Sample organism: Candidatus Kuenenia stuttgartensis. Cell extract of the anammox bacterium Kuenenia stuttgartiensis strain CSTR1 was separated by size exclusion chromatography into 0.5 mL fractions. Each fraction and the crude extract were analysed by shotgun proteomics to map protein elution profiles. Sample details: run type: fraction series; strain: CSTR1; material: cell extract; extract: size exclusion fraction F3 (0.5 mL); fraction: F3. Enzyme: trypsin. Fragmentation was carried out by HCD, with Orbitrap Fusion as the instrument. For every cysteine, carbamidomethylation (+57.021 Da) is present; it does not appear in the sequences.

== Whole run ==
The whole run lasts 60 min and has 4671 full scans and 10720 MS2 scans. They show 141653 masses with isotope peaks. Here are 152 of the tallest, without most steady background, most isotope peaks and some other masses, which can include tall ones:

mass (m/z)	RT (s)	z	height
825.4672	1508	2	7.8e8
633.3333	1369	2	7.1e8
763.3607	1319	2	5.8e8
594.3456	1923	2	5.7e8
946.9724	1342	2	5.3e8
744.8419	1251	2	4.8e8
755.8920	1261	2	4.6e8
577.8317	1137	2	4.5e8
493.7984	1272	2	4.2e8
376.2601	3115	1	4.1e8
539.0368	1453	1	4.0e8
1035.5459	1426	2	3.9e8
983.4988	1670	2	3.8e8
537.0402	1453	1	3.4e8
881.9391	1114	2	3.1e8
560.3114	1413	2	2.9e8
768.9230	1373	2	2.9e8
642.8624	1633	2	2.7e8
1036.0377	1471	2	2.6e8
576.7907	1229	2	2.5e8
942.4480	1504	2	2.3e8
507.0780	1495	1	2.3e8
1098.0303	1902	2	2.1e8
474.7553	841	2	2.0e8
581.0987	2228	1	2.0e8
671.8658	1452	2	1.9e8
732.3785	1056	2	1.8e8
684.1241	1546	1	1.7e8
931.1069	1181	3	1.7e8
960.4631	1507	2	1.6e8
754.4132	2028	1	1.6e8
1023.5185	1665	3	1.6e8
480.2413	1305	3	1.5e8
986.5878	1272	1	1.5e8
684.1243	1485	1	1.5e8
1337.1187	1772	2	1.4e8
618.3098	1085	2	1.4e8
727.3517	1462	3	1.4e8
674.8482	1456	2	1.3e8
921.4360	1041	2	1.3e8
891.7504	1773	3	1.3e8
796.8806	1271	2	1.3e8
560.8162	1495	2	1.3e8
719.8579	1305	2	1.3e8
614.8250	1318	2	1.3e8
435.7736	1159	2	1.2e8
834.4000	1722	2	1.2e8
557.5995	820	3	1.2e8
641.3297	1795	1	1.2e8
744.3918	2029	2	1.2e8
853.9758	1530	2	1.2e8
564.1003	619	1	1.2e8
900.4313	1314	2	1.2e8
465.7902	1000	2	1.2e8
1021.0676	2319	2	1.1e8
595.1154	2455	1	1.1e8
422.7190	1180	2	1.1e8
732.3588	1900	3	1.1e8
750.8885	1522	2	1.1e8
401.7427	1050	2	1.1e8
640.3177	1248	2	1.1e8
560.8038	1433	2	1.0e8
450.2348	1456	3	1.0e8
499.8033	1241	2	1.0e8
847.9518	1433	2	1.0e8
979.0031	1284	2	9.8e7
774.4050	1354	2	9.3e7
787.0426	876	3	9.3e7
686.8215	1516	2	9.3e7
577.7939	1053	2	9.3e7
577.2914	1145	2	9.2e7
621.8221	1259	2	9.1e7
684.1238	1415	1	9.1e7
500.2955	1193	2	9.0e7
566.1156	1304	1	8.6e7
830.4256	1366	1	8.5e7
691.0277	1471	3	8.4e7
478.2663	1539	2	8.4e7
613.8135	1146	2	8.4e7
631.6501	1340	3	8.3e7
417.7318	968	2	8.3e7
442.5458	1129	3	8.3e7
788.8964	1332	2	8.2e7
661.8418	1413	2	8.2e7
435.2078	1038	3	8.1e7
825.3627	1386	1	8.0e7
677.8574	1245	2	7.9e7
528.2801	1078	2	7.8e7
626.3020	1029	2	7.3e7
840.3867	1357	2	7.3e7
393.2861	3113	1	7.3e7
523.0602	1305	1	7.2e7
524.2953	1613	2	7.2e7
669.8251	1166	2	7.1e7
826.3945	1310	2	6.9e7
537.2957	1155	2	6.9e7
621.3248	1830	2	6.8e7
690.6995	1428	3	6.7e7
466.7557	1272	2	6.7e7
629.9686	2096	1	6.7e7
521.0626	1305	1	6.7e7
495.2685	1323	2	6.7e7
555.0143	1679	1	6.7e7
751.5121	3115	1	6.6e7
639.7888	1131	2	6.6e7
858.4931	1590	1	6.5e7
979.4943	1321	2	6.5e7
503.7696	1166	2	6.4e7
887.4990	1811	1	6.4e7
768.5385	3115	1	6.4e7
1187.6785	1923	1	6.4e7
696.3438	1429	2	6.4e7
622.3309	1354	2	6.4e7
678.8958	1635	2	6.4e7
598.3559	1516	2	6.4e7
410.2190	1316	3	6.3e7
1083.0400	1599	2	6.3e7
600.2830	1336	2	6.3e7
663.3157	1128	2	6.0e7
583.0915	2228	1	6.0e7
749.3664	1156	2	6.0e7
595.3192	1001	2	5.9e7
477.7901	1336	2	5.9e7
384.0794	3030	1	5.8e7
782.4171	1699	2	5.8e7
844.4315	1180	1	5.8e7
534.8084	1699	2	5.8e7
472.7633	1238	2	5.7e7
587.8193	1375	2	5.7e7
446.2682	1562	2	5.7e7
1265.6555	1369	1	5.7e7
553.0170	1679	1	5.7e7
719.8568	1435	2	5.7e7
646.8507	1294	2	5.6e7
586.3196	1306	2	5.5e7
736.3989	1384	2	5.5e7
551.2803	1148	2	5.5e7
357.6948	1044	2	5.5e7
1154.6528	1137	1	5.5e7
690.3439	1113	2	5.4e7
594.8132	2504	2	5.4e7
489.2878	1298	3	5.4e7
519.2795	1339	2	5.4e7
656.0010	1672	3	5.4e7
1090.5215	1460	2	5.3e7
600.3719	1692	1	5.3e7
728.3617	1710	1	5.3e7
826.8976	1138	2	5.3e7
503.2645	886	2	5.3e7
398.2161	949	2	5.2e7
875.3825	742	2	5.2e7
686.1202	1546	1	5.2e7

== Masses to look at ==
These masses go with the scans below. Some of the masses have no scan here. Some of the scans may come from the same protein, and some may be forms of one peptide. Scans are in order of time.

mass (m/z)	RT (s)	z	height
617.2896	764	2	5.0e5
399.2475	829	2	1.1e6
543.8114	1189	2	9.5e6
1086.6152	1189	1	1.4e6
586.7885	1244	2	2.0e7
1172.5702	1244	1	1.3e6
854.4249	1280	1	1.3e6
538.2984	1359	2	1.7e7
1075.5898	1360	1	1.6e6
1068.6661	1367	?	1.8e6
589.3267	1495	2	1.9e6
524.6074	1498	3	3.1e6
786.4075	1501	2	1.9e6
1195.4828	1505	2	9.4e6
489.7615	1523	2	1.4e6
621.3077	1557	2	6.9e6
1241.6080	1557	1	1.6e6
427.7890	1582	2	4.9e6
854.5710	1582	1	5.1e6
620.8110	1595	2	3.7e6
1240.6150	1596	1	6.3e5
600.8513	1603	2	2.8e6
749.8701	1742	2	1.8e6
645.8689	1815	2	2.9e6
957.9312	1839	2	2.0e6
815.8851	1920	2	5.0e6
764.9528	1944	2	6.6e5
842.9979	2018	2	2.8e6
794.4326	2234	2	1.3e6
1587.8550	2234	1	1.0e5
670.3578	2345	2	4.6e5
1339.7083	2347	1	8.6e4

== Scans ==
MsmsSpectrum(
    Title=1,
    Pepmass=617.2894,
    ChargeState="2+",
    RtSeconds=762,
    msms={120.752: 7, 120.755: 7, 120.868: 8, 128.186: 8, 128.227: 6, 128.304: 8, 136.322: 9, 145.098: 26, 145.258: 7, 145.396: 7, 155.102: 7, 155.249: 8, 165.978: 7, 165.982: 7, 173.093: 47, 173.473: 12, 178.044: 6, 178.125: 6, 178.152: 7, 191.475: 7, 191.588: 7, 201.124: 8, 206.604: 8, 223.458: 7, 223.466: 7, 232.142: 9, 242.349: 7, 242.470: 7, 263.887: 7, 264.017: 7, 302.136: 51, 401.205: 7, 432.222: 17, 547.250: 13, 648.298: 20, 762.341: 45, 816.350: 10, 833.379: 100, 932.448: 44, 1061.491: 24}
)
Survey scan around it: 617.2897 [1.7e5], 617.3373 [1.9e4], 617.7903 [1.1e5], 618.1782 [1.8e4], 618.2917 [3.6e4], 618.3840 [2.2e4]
Shortlist:
1. TAEVANTDAEGR [0.99]
From: Probable cytosol aminopeptidase (pepA, Q1Q646, Kuenenia stuttgartiensis)
Fragment matches: 833.379 = y(8) | 302.136 = b(3) | 173.093 = b(2) | 762.341 = y(7) | 932.448 = y(9) | 145.098 = a(2) | 1061.491 = y(10) | 648.298 = y(6) | 432.222 = y(4) | 547.250 = y(5) | 816.350 = y(8)-NH3 | 232.142 = y(2) | 401.205 = b(4)

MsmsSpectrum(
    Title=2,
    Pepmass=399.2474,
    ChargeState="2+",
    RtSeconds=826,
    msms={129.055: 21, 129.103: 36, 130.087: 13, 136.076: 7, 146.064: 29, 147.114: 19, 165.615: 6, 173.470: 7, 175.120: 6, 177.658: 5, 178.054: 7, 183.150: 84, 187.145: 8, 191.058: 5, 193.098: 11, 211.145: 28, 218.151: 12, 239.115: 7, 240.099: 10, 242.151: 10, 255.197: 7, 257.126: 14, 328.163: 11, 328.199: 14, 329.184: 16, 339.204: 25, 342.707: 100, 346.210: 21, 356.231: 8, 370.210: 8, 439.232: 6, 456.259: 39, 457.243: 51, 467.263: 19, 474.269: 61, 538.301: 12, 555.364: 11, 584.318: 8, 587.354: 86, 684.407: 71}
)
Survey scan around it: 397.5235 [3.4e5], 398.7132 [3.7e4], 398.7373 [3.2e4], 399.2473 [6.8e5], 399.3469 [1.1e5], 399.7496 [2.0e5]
Shortlist:
1. IPIQQAK [0.98]
From: Protein translocase subunit SecY (secY, Q1Q157, Kuenenia stuttgartiensis)
Fragment matches: 342.707 = y(6)++ | 587.354 = y(5) | 183.150 = a(2) | 684.407 = y(6) | 474.269 = y(4) | 457.243 = y(4)-NH3 | 456.259 = y(4)-H2O | 129.103 = y(1)-H2O | 211.145 = b(2) | 339.204 = PIQ internal | 346.210 = y(3) | 467.263 = PIQQ internal | 147.114 = y(1) | 329.184 = y(3)-NH3 | 328.199 = y(3)-H2O | 257.126 = QQ internal | 130.087 = y(1)-NH3 | 538.301 = PIQQA internal | 218.151 = y(2) | 328.163 = QQA internal | 242.151 = IQ internal | 370.210 = IQQ internal

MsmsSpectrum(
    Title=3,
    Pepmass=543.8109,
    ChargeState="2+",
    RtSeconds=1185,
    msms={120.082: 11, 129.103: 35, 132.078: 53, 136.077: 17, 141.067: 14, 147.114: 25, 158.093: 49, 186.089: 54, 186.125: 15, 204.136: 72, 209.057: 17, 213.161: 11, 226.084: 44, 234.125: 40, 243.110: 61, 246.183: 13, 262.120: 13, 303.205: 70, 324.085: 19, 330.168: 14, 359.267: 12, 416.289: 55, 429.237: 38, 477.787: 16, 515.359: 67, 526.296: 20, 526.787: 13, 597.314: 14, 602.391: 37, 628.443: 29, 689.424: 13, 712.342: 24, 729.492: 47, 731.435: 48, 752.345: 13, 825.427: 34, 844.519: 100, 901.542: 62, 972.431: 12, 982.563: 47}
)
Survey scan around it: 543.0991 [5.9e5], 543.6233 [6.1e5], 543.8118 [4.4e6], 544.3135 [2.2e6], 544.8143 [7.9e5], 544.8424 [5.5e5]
Shortlist:
1. NQDTIVIVGK [0.99]
From: Probable cytosol aminopeptidase (pepA, Q1Q646, Kuenenia stuttgartiensis)
Fragment matches: 844.519 = y(8) | 204.136 = y(2) | 303.205 = y(3) | 515.359 = y(5) | 243.110 = b(2) | 416.289 = y(4) | 729.492 = y(7) | 226.084 = b(2)-NH3 | 429.237 = DTIV internal | 129.103 = y(1)-H2O | 628.443 = y(6) | 147.114 = y(1) | 477.787 = y(9)-H2O++ | 186.125 = y(2)-H2O | 330.168 = DTI internal | 213.161 = IV internal

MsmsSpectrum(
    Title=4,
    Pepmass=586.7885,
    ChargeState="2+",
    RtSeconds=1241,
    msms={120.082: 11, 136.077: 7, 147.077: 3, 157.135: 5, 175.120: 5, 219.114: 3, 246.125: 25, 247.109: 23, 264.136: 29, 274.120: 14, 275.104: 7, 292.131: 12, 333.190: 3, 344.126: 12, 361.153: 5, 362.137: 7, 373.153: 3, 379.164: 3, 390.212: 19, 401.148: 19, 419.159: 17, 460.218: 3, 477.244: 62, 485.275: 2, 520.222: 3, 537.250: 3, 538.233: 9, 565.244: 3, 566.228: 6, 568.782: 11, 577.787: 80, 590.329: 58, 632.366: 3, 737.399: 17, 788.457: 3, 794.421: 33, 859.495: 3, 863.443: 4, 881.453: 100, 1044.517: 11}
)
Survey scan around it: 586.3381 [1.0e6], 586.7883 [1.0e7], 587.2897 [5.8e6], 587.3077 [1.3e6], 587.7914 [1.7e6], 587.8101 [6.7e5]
Shortlist:
1. QYSGFLSGGTR [0.99]
From: Protein translocase subunit SecY (secY, Q1Q157, Kuenenia stuttgartiensis)
Fragment matches: 881.453 = y(9) | 577.787 = p-H2O++ | 477.244 = y(5) | 590.329 = y(6) | 794.421 = y(8) | 264.136 = a(2) | 390.212 = y(4) | 737.399 = y(7) | 419.159 = b(4)-NH3 | 274.120 = b(2)-H2O | 292.131 = b(2) | 1044.517 = y(10) | 120.082 = immonium F | 275.104 = b(2)-NH3 | 362.137 = b(3)-NH3 | 136.077 = immonium Y | 566.228 = b(5)-NH3 | 175.120 = y(1) | 361.153 = b(3)-H2O | 863.443 = y(9)-H2O | 565.244 = b(5)-H2O | 460.218 = y(5)-NH3 | 333.190 = y(3) | 379.164 = b(3)

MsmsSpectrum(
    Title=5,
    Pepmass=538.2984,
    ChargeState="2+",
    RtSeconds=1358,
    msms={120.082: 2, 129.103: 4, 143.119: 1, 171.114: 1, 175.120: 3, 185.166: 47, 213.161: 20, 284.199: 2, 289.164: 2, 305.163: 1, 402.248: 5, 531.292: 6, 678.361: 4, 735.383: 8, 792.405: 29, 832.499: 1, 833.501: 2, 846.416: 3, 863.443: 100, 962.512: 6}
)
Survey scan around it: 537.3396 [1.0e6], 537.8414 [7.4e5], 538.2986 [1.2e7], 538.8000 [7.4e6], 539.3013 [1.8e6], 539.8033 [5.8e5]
Shortlist:
1. LVAGGFELNR [0.99]
From: Protein translocase subunit SecY (secY, Q1Q157, Kuenenia stuttgartiensis)
Fragment matches: 863.443 = y(8) | 185.166 = a(2) | 792.405 = y(7) | 213.161 = b(2) | 735.383 = y(6) | 531.292 = y(4) | 962.512 = y(9) | 402.248 = y(3) | 678.361 = y(5) | 175.120 = y(1) | 846.416 = y(8)-NH3 | 284.199 = b(3) | 120.082 = immonium F | 289.164 = y(2) | 143.119 = VA-CO internal | 171.114 = VA internal

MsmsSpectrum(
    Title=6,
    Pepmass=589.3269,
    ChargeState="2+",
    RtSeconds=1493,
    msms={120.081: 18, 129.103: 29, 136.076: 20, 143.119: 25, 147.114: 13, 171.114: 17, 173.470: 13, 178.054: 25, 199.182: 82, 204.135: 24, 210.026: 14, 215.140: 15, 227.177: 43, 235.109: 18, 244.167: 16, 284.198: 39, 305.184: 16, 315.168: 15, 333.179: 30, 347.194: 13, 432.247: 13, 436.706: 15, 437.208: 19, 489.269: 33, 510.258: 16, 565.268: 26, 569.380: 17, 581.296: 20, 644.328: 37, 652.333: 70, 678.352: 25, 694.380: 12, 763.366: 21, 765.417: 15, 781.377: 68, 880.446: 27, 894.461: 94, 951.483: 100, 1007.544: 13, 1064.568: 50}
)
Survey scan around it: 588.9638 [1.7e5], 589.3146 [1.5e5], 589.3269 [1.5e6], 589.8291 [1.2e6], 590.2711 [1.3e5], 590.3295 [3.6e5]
Shortlist:
1. ILADALAYAEK [0.99]
From: Probable cytosol aminopeptidase (pepA, Q1Q646, Kuenenia stuttgartiensis)
Fragment matches: 951.483 = y(9) | 199.182 = a(2) | 1064.568 = y(10) | 227.177 = b(2) | 129.103 = y(1)-H2O | 880.446 = y(8) | 581.296 = y(5) | 136.076 = immonium Y | 510.258 = y(4) | 765.417 = y(7) | 147.114 = y(1) | 347.194 = y(3) | 694.380 = y(6)

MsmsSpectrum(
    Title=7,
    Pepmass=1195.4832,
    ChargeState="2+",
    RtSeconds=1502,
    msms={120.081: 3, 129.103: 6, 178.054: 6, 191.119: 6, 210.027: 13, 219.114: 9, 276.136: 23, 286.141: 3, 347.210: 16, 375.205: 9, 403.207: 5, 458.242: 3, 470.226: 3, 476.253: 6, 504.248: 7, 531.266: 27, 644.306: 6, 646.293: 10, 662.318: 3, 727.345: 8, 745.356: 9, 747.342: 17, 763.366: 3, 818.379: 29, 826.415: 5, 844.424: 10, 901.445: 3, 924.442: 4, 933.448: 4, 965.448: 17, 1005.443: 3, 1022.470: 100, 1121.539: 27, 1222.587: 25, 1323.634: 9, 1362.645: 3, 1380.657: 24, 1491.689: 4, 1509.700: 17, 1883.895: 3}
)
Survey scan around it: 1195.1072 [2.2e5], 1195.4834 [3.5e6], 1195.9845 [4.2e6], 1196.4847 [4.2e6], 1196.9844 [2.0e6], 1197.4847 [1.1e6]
Shortlist: not identified

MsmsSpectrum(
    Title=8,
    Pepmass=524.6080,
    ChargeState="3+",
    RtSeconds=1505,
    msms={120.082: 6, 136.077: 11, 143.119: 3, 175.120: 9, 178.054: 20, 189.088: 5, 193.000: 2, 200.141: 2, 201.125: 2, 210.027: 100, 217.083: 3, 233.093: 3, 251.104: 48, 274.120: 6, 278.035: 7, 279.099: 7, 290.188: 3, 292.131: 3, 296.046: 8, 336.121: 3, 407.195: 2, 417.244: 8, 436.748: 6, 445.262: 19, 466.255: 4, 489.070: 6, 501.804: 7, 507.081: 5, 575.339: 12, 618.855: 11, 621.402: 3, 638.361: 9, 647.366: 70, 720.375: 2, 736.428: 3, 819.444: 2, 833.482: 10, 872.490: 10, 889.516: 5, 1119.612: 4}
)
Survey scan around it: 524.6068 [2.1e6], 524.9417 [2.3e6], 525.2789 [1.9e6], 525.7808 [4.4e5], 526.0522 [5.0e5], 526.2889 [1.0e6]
Shortlist:
1. DYGSFIPGIRPGHR [0.99]
From: Protein translocase subunit SecY (secY, Q1Q157, Kuenenia stuttgartiensis)
Fragment matches: 647.366 = y(12)++ | 251.104 = a(2) | 445.262 = y(8)++ | 575.339 = y(10)++ | 618.855 = y(11)++ | 136.077 = immonium Y | 872.490 = y(8)-NH3 | 175.120 = y(1) | 638.361 = y(12)-H2O++ | 279.099 = b(2) | 501.804 = y(9)++ | 120.082 = immonium F | 274.120 = GSF-H2O internal | 436.748 = y(8)-NH3++ | 889.516 = y(8) | 466.255 = y(4) | 292.131 = GSF internal | 336.121 = b(3)

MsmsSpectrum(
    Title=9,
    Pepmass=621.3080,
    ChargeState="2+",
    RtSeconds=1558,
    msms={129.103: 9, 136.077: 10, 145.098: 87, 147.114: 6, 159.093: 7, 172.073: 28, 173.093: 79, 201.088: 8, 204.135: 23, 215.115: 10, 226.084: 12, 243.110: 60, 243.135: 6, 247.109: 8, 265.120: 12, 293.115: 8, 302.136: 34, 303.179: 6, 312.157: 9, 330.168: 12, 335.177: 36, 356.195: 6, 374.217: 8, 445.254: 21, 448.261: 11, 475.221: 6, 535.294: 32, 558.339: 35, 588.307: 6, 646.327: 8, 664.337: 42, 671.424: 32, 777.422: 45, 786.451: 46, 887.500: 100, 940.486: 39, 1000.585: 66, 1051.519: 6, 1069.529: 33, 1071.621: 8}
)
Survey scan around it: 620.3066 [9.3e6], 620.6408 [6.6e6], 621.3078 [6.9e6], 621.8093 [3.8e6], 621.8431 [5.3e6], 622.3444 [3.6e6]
Shortlist:
1. TAEYLESIMGK [0.99]
From: Protein translocase subunit SecY (secY, Q1Q157, Kuenenia stuttgartiensis)
Fragment matches: 145.098 = a(2) | 173.093 = b(2) | 777.422 = y(7) | 664.337 = y(6) | 940.486 = y(8) | 335.177 = y(3) | 302.136 = b(3) | 1069.529 = y(9) | 535.294 = y(5) | 204.135 = y(2) | 330.168 = LES internal | 265.120 = EY-CO internal | 448.261 = y(4) | 136.077 = immonium Y | 312.157 = LES-H2O internal | 129.103 = y(1)-H2O | 201.088 = AE internal | 646.327 = y(6)-H2O | 293.115 = EY internal | 1051.519 = y(9)-H2O | 147.114 = y(1) | 243.135 = LE internal
Probably co-isolated: NGALTDIIAAGAR, charge 2, m/z 621.84; its peaks: 172.073 = b(2) | 243.110 = b(3) | 303.179 = y(3) | 356.195 = b(4) | 374.217 = y(4) | 445.254 = y(5) | 558.339 = y(6) | 671.424 = y(7) | 786.451 = y(8) | 887.500 = y(9) | 1000.585 = y(10) | 1071.621 = y(11)

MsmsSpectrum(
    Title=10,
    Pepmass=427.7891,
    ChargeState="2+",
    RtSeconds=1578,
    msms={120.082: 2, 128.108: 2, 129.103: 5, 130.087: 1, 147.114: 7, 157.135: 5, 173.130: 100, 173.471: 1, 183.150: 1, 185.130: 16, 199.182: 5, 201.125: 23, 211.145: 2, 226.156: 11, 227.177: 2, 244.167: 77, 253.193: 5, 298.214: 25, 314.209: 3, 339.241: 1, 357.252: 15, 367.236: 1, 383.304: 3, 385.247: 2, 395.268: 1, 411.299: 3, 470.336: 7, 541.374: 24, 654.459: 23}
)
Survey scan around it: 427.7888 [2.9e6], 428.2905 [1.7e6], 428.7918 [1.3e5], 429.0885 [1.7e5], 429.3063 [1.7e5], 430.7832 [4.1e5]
Shortlist:
1. SLIAILPK [0.99]
From: Protein translocase subunit SecY (secY, Q1Q157, Kuenenia stuttgartiensis)
Fragment matches: 173.130 = a(2) | 244.167 = y(2) | 298.214 = LIA internal | 541.374 = y(5) | 654.459 = y(6) | 201.125 = b(2) | 185.130 = IA internal | 357.252 = y(3) | 226.156 = y(2)-H2O | 470.336 = y(4) | 147.114 = y(1) | 157.135 = IA-CO internal | 129.103 = y(1)-H2O | 199.182 = LI-CO internal | 314.209 = b(3) | 411.299 = LIAI internal | 227.177 = LI internal | 385.247 = b(4) | 211.145 = LP internal | 130.087 = y(1)-NH3 | 395.268 = AILP internal | 367.236 = b(4)-H2O | 183.150 = LP-CO internal | 339.241 = y(3)-H2O

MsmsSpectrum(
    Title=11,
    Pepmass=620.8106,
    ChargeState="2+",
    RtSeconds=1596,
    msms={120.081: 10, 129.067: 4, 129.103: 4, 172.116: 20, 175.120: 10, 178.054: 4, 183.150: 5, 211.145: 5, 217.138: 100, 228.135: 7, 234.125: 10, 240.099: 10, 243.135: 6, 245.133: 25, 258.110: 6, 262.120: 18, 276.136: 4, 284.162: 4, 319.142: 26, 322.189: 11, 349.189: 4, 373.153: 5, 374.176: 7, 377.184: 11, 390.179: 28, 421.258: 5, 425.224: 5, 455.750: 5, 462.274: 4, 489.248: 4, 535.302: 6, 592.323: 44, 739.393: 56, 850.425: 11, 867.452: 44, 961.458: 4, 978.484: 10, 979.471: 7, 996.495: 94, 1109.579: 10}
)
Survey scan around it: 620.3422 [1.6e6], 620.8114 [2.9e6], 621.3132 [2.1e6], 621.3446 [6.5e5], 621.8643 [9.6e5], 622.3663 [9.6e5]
Shortlist:
1. MIEQFGNVFR [0.99]
From: Protein translocase subunit SecY (secY, Q1Q157, Kuenenia stuttgartiensis)
Fragment matches: 217.138 = a(2) | 996.495 = y(8) | 739.393 = y(6) | 592.323 = y(5) | 867.452 = y(7) | 319.142 = FGN internal | 245.133 = b(2) | 322.189 = y(2) | 850.425 = y(7)-NH3 | 1109.579 = y(9) | 120.081 = immonium F | 978.484 = y(8)-H2O | 240.099 = EQ-H2O internal | 175.120 = y(1) | 374.176 = b(3) | 979.471 = y(8)-NH3 | 258.110 = EQ internal | 243.135 = IE internal | 535.302 = y(4) | 421.258 = y(3) | 276.136 = QF internal

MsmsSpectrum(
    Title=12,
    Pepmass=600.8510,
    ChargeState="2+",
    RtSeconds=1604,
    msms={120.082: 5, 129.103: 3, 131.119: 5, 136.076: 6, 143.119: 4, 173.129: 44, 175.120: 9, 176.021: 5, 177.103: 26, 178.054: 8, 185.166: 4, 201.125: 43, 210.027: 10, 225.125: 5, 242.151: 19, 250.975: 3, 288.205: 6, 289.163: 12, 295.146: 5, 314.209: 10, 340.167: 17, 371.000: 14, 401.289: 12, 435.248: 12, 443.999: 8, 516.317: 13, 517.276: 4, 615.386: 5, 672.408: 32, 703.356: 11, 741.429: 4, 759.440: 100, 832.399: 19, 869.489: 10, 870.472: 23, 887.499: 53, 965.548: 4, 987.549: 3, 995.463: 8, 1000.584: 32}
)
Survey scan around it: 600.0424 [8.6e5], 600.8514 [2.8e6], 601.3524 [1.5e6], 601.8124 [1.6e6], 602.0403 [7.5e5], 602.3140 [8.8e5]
Shortlist:
1. SLLQSGVDIIR [0.99]
From: Corrinoid/iron-sulfur protein small subunit (acsD, Q1PYX6, Kuenenia stuttgartiensis)
Fragment matches: 759.440 = y(7) | 887.499 = y(8) | 173.129 = a(2) | 201.125 = b(2) | 1000.584 = y(9) | 672.408 = y(6) | 870.472 = y(8)-NH3 | 242.151 = LQ internal | 516.317 = y(4) | 435.248 = y(8)-H2O++ | 401.289 = y(3) | 869.489 = y(8)-H2O | 314.209 = b(3) | 175.120 = y(1) | 288.205 = y(2) | 615.386 = y(5) | 741.429 = y(7)-H2O

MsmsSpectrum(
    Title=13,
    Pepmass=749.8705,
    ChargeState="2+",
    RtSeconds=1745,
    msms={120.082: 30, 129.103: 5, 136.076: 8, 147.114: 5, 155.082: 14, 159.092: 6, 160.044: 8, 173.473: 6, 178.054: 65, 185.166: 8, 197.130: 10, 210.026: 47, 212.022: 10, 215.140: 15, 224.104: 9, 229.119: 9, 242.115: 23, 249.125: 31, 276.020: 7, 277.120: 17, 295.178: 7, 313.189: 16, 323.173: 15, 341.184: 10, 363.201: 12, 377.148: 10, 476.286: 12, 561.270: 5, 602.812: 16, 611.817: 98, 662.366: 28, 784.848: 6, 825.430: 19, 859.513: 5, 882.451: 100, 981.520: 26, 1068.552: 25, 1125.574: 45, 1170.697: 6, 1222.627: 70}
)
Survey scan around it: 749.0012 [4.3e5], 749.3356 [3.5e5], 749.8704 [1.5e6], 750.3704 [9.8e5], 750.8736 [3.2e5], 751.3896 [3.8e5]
Shortlist:
1. FEPGSVGYWITSR [0.99]
From: Protein translocase subunit SecY (secY, Q1Q157, Kuenenia stuttgartiensis)
Fragment matches: 882.451 = y(7) | 611.817 = y(11)++ | 1222.627 = y(11) | 1125.574 = y(10) | 249.125 = a(2) | 120.082 = immonium F | 662.366 = y(5) | 981.520 = y(8) | 1068.552 = y(9) | 242.115 = PGS internal | 825.430 = y(6) | 277.120 = b(2) | 602.812 = y(11)-H2O++ | 215.140 = IT internal | 155.082 = PG internal | 476.286 = y(4) | 363.201 = y(3) | 197.130 = IT-H2O internal | 341.184 = PGSV internal | 224.104 = PGS-H2O internal | 136.076 = immonium Y | 159.092 = immonium W | 561.270 = PGSVGY internal

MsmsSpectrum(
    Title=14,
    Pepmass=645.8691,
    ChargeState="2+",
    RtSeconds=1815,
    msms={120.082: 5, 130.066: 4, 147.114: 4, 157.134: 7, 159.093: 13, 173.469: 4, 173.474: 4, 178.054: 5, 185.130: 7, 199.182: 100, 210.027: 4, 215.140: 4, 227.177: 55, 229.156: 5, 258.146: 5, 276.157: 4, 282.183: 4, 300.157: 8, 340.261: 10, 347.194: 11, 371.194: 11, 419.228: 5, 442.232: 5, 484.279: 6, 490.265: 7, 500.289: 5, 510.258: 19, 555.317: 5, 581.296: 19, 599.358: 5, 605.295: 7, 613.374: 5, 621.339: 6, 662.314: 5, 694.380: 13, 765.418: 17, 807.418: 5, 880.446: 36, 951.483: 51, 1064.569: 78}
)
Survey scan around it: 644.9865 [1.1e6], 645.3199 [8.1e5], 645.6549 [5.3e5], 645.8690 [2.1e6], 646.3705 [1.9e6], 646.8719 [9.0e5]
Relative to scan 6, the neutral mass is about 113.08 Da heavier. Shared peaks include that scan's y(3), y(4), y(5), y(6), y(7), y(8), y(9) and y(10).
Shortlist:
1. LILADALAYAEK [0.99]
From: Probable cytosol aminopeptidase (pepA, Q1Q646, Kuenenia stuttgartiensis)
Fragment matches: 199.182 = a(2) | 1064.569 = y(10) | 227.177 = b(2) | 951.483 = y(9) | 880.446 = y(8) | 581.296 = y(5) | 510.258 = y(4) | 765.418 = y(7) | 694.380 = y(6) | 347.194 = y(3) | 371.194 = LADA internal | 340.261 = b(3) | 300.157 = LAD internal | 185.130 = LA internal | 157.134 = LA-CO internal | 419.228 = ALAY internal | 258.146 = y(2)-H2O | 147.114 = y(1) | 276.157 = y(2)

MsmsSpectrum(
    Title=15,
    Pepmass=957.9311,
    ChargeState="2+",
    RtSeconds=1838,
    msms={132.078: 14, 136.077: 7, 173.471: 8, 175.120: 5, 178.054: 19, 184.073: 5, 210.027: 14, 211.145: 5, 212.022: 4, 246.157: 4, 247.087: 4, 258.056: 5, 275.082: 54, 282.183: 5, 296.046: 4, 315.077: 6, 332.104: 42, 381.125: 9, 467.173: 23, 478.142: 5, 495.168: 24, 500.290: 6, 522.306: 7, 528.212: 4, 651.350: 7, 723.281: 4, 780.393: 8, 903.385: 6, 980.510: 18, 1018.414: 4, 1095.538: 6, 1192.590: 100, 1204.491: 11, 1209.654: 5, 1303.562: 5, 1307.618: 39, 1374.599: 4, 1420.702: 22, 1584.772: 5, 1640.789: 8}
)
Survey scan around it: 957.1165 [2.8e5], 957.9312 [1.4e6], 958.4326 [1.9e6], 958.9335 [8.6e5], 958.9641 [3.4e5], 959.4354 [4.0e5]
Shortlist:
1. NCGYIDPDSIEEYIAR [0.99]
From: Putative proton-translocating NADH dehydrogenase I, 51 kDa subunit (NuoF) (NuoF, Q1PWG6, Kuenenia stuttgartiensis)
Fragment matches: 1192.590 = y(10) | 275.082 = b(2) | 332.104 = b(3) | 1307.618 = y(11) | 495.168 = b(4) | 467.173 = a(4) | 1420.702 = y(12) | 980.510 = y(8) | 381.125 = CGY internal | 1640.789 = y(14) | 780.393 = y(6) | 136.077 = immonium Y | 522.306 = y(4) | 651.350 = y(5) | 1095.538 = y(9) | 315.077 = b(3)-NH3 | 175.120 = y(1) | 258.056 = b(2)-NH3 | 478.142 = b(4)-NH3 | 723.281 = b(6) | 247.087 = a(2) | 246.157 = y(2)

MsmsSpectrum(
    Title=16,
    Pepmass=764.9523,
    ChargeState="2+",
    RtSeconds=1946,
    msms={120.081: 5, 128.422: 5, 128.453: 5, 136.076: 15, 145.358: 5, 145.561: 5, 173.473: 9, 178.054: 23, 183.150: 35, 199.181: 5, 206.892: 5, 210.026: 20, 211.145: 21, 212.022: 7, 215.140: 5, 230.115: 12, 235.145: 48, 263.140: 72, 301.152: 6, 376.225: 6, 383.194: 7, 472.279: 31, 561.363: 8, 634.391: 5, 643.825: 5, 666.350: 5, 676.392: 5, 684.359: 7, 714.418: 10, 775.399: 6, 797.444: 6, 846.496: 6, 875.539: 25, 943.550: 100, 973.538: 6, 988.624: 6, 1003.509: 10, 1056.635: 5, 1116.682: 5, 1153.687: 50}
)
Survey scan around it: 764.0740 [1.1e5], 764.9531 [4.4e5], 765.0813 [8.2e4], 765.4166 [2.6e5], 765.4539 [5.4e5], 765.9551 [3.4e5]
Shortlist:
1. VYLPIPGIDTTVLK [0.99]
From: Protein translocase subunit SecY (secY, Q1Q157, Kuenenia stuttgartiensis)
Fragment matches: 943.550 = y(9) | 263.140 = b(2) | 1153.687 = y(11) | 235.145 = a(2) | 183.150 = LP-CO internal | 472.279 = y(9)++ | 211.145 = LP internal | 136.076 = immonium Y | 561.363 = y(5) | 383.194 = PGID internal | 376.225 = b(3) | 846.496 = y(8) | 676.392 = y(6) | 1056.635 = y(10)

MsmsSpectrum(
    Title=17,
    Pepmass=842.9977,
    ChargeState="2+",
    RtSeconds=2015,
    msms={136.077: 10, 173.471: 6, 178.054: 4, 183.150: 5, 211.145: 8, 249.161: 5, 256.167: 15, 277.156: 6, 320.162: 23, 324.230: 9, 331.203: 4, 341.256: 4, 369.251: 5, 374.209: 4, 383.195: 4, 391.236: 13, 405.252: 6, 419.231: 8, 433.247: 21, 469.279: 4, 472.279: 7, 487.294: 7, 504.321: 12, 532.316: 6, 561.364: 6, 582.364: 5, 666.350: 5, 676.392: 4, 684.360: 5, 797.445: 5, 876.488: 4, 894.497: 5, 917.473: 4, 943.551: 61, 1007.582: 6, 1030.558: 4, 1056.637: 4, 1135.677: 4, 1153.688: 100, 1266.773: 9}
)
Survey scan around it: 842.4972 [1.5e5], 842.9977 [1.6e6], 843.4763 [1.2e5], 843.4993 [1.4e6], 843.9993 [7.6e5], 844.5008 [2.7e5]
Against scan 16, the neutral mass is about 156.09 Da heavier. The peaks in common include scan 16's y(5), y(6), y(9), y(9)++, y(10) and y(11). Moved by the same mass: scan 16's b(2) to 419.231 (b(4) here), b(3) to 532.316 (b(5) here).
Shortlist:
1. VGVYLPIPGIDTTVLK [0.90]
From: Protein translocase subunit SecY (secY, Q1Q157, Kuenenia stuttgartiensis)
Fragment matches: 1153.688 = y(11) | 943.551 = y(9) | 320.162 = GVY internal | 433.247 = GVYL internal | 256.167 = b(3) | 391.236 = a(4) | 504.321 = a(5) | 136.077 = immonium Y | 1266.773 = y(12) | 324.230 = LPI internal | 419.231 = b(4) | 211.145 = LP internal | 472.279 = y(9)++ | 487.294 = YLPI internal | 277.156 = YL internal | 561.364 = y(5) | 532.316 = b(5) | 249.161 = YL-CO internal | 183.150 = LP-CO internal | 1056.637 = y(10) | 676.392 = y(6) | 374.209 = YLP internal | 341.256 = y(3)-H2O | 383.195 = PGID internal | 1135.677 = y(11)-H2O

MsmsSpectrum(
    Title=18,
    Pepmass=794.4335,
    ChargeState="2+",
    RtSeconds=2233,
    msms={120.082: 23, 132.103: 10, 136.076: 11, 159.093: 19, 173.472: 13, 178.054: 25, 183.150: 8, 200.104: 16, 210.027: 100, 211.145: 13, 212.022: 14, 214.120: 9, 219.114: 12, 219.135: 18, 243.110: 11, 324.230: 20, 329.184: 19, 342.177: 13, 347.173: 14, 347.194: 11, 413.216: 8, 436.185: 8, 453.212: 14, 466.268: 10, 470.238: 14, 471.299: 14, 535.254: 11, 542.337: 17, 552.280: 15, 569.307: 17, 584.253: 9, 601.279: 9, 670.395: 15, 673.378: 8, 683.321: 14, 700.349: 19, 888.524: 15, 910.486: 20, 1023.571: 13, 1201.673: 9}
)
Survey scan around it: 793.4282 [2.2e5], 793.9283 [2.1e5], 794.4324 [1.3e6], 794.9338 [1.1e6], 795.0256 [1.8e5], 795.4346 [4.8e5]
Shortlist:
1. VNQAGVMPIIFAQSL [0.99]
From: Protein translocase subunit SecY (secY, Q1Q157, Kuenenia stuttgartiensis)
Fragment matches: 120.082 = immonium F | 910.486 = b(9) | 324.230 = PII internal | 329.184 = y(3)-H2O | 700.349 = b(7) | 219.135 = y(2) | 569.307 = b(6) | 542.337 = PIIFA internal | 888.524 = y(8) | 670.395 = PIIFAQ internal | 552.280 = b(6)-NH3 | 471.299 = PIIF internal | 347.173 = FAQ internal | 470.238 = b(5) | 683.321 = b(7)-NH3 | 453.212 = b(5)-NH3 | 342.177 = b(3) | 1023.571 = b(10) | 347.194 = y(3) | 132.103 = y(1) | 214.120 = b(2) | 413.216 = b(4)

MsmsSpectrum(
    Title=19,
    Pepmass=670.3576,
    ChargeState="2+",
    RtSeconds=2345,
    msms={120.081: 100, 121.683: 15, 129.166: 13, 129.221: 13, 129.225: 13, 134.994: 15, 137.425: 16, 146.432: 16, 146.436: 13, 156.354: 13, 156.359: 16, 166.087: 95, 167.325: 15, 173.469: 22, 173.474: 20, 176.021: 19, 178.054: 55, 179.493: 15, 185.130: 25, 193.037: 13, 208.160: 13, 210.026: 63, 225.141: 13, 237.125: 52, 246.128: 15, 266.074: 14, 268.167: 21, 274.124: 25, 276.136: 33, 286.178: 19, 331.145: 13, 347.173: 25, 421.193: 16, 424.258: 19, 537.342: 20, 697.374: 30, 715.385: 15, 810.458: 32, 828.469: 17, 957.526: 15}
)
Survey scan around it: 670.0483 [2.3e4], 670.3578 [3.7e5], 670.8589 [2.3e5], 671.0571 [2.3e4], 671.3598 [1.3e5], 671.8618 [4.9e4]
Shortlist:
1. IATVGLCLFQAF [0.99]
From: Protein translocase subunit SecY (secY, Q1Q157, Kuenenia stuttgartiensis)
Fragment matches: 120.081 = immonium F | 166.087 = y(1) | 237.125 = y(2) | 276.136 = FQ internal | 810.458 = b(8)-H2O | 697.374 = b(7)-H2O | 185.130 = b(2) | 274.124 = LC internal | 347.173 = y(3)-H2O | 268.167 = b(3)-H2O | 537.342 = b(6)-H2O | 286.178 = b(3) | 424.258 = b(5)-H2O | 828.469 = b(8) | 421.193 = CLF internal | 715.385 = b(7) | 246.128 = LC-CO internal | 957.526 = b(9)-H2O | 331.145 = GLC internal

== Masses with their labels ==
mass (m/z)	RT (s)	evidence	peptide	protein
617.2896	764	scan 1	TAEVANTDAEGR	pepA
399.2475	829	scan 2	IPIQQAK	secY
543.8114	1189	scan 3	NQDTIVIVGK	pepA
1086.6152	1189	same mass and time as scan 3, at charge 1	NQDTIVIVGK	pepA
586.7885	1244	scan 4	QYSGFLSGGTR	secY
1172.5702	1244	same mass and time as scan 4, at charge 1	QYSGFLSGGTR	secY
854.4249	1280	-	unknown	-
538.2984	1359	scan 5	LVAGGFELNR	secY
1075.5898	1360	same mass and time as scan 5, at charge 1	LVAGGFELNR	secY
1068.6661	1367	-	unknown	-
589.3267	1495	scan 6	ILADALAYAEK	pepA
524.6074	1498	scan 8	DYGSFIPGIRPGHR	secY
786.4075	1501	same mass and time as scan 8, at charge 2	DYGSFIPGIRPGHR	secY
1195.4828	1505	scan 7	unknown	-
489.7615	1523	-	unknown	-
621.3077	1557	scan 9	TAEYLESIMGK	secY
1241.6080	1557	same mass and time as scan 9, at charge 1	TAEYLESIMGK	secY
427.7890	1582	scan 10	SLIAILPK	secY
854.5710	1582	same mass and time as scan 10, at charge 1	SLIAILPK	secY
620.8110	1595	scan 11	MIEQFGNVFR	secY
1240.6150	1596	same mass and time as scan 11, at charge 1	MIEQFGNVFR	secY
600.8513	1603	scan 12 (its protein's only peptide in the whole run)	SLLQSGVDIIR	acsD (rests on one peptide)
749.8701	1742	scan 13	FEPGSVGYWITSR	secY
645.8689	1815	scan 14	LILADALAYAEK	pepA
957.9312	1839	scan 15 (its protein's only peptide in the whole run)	NCGYIDPDSIEEYIAR	NuoF (rests on one peptide)
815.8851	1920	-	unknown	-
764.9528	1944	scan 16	VYLPIPGIDTTVLK	secY
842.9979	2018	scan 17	VGVYLPIPGIDTTVLK	secY
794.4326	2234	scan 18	VNQAGVMPIIFAQSL	secY
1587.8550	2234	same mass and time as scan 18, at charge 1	VNQAGVMPIIFAQSL	secY
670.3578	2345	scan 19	IATVGLCLFQAF	secY
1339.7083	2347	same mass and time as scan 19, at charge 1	IATVGLCLFQAF	secY

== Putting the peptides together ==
- Scans 1, 3, 6 and 14: 4 peptides of Probable cytosol aminopeptidase (pepA, Q1Q646, Kuenenia stuttgartiensis). These scans cover residues 259-268 and 343-366 of its 505 residues.
- Scans 2, 4, 5, 8, 9, 10, 11, 13, 16, 17, 18 and 19: 12 peptides of Protein translocase subunit SecY (secY, Q1Q157, Kuenenia stuttgartiensis). These scans cover residues 1-10, 30-45, 121-132, 252-258, 277-291, 306-318, 360-384, 394-411 and 444-454 of its 460 residues.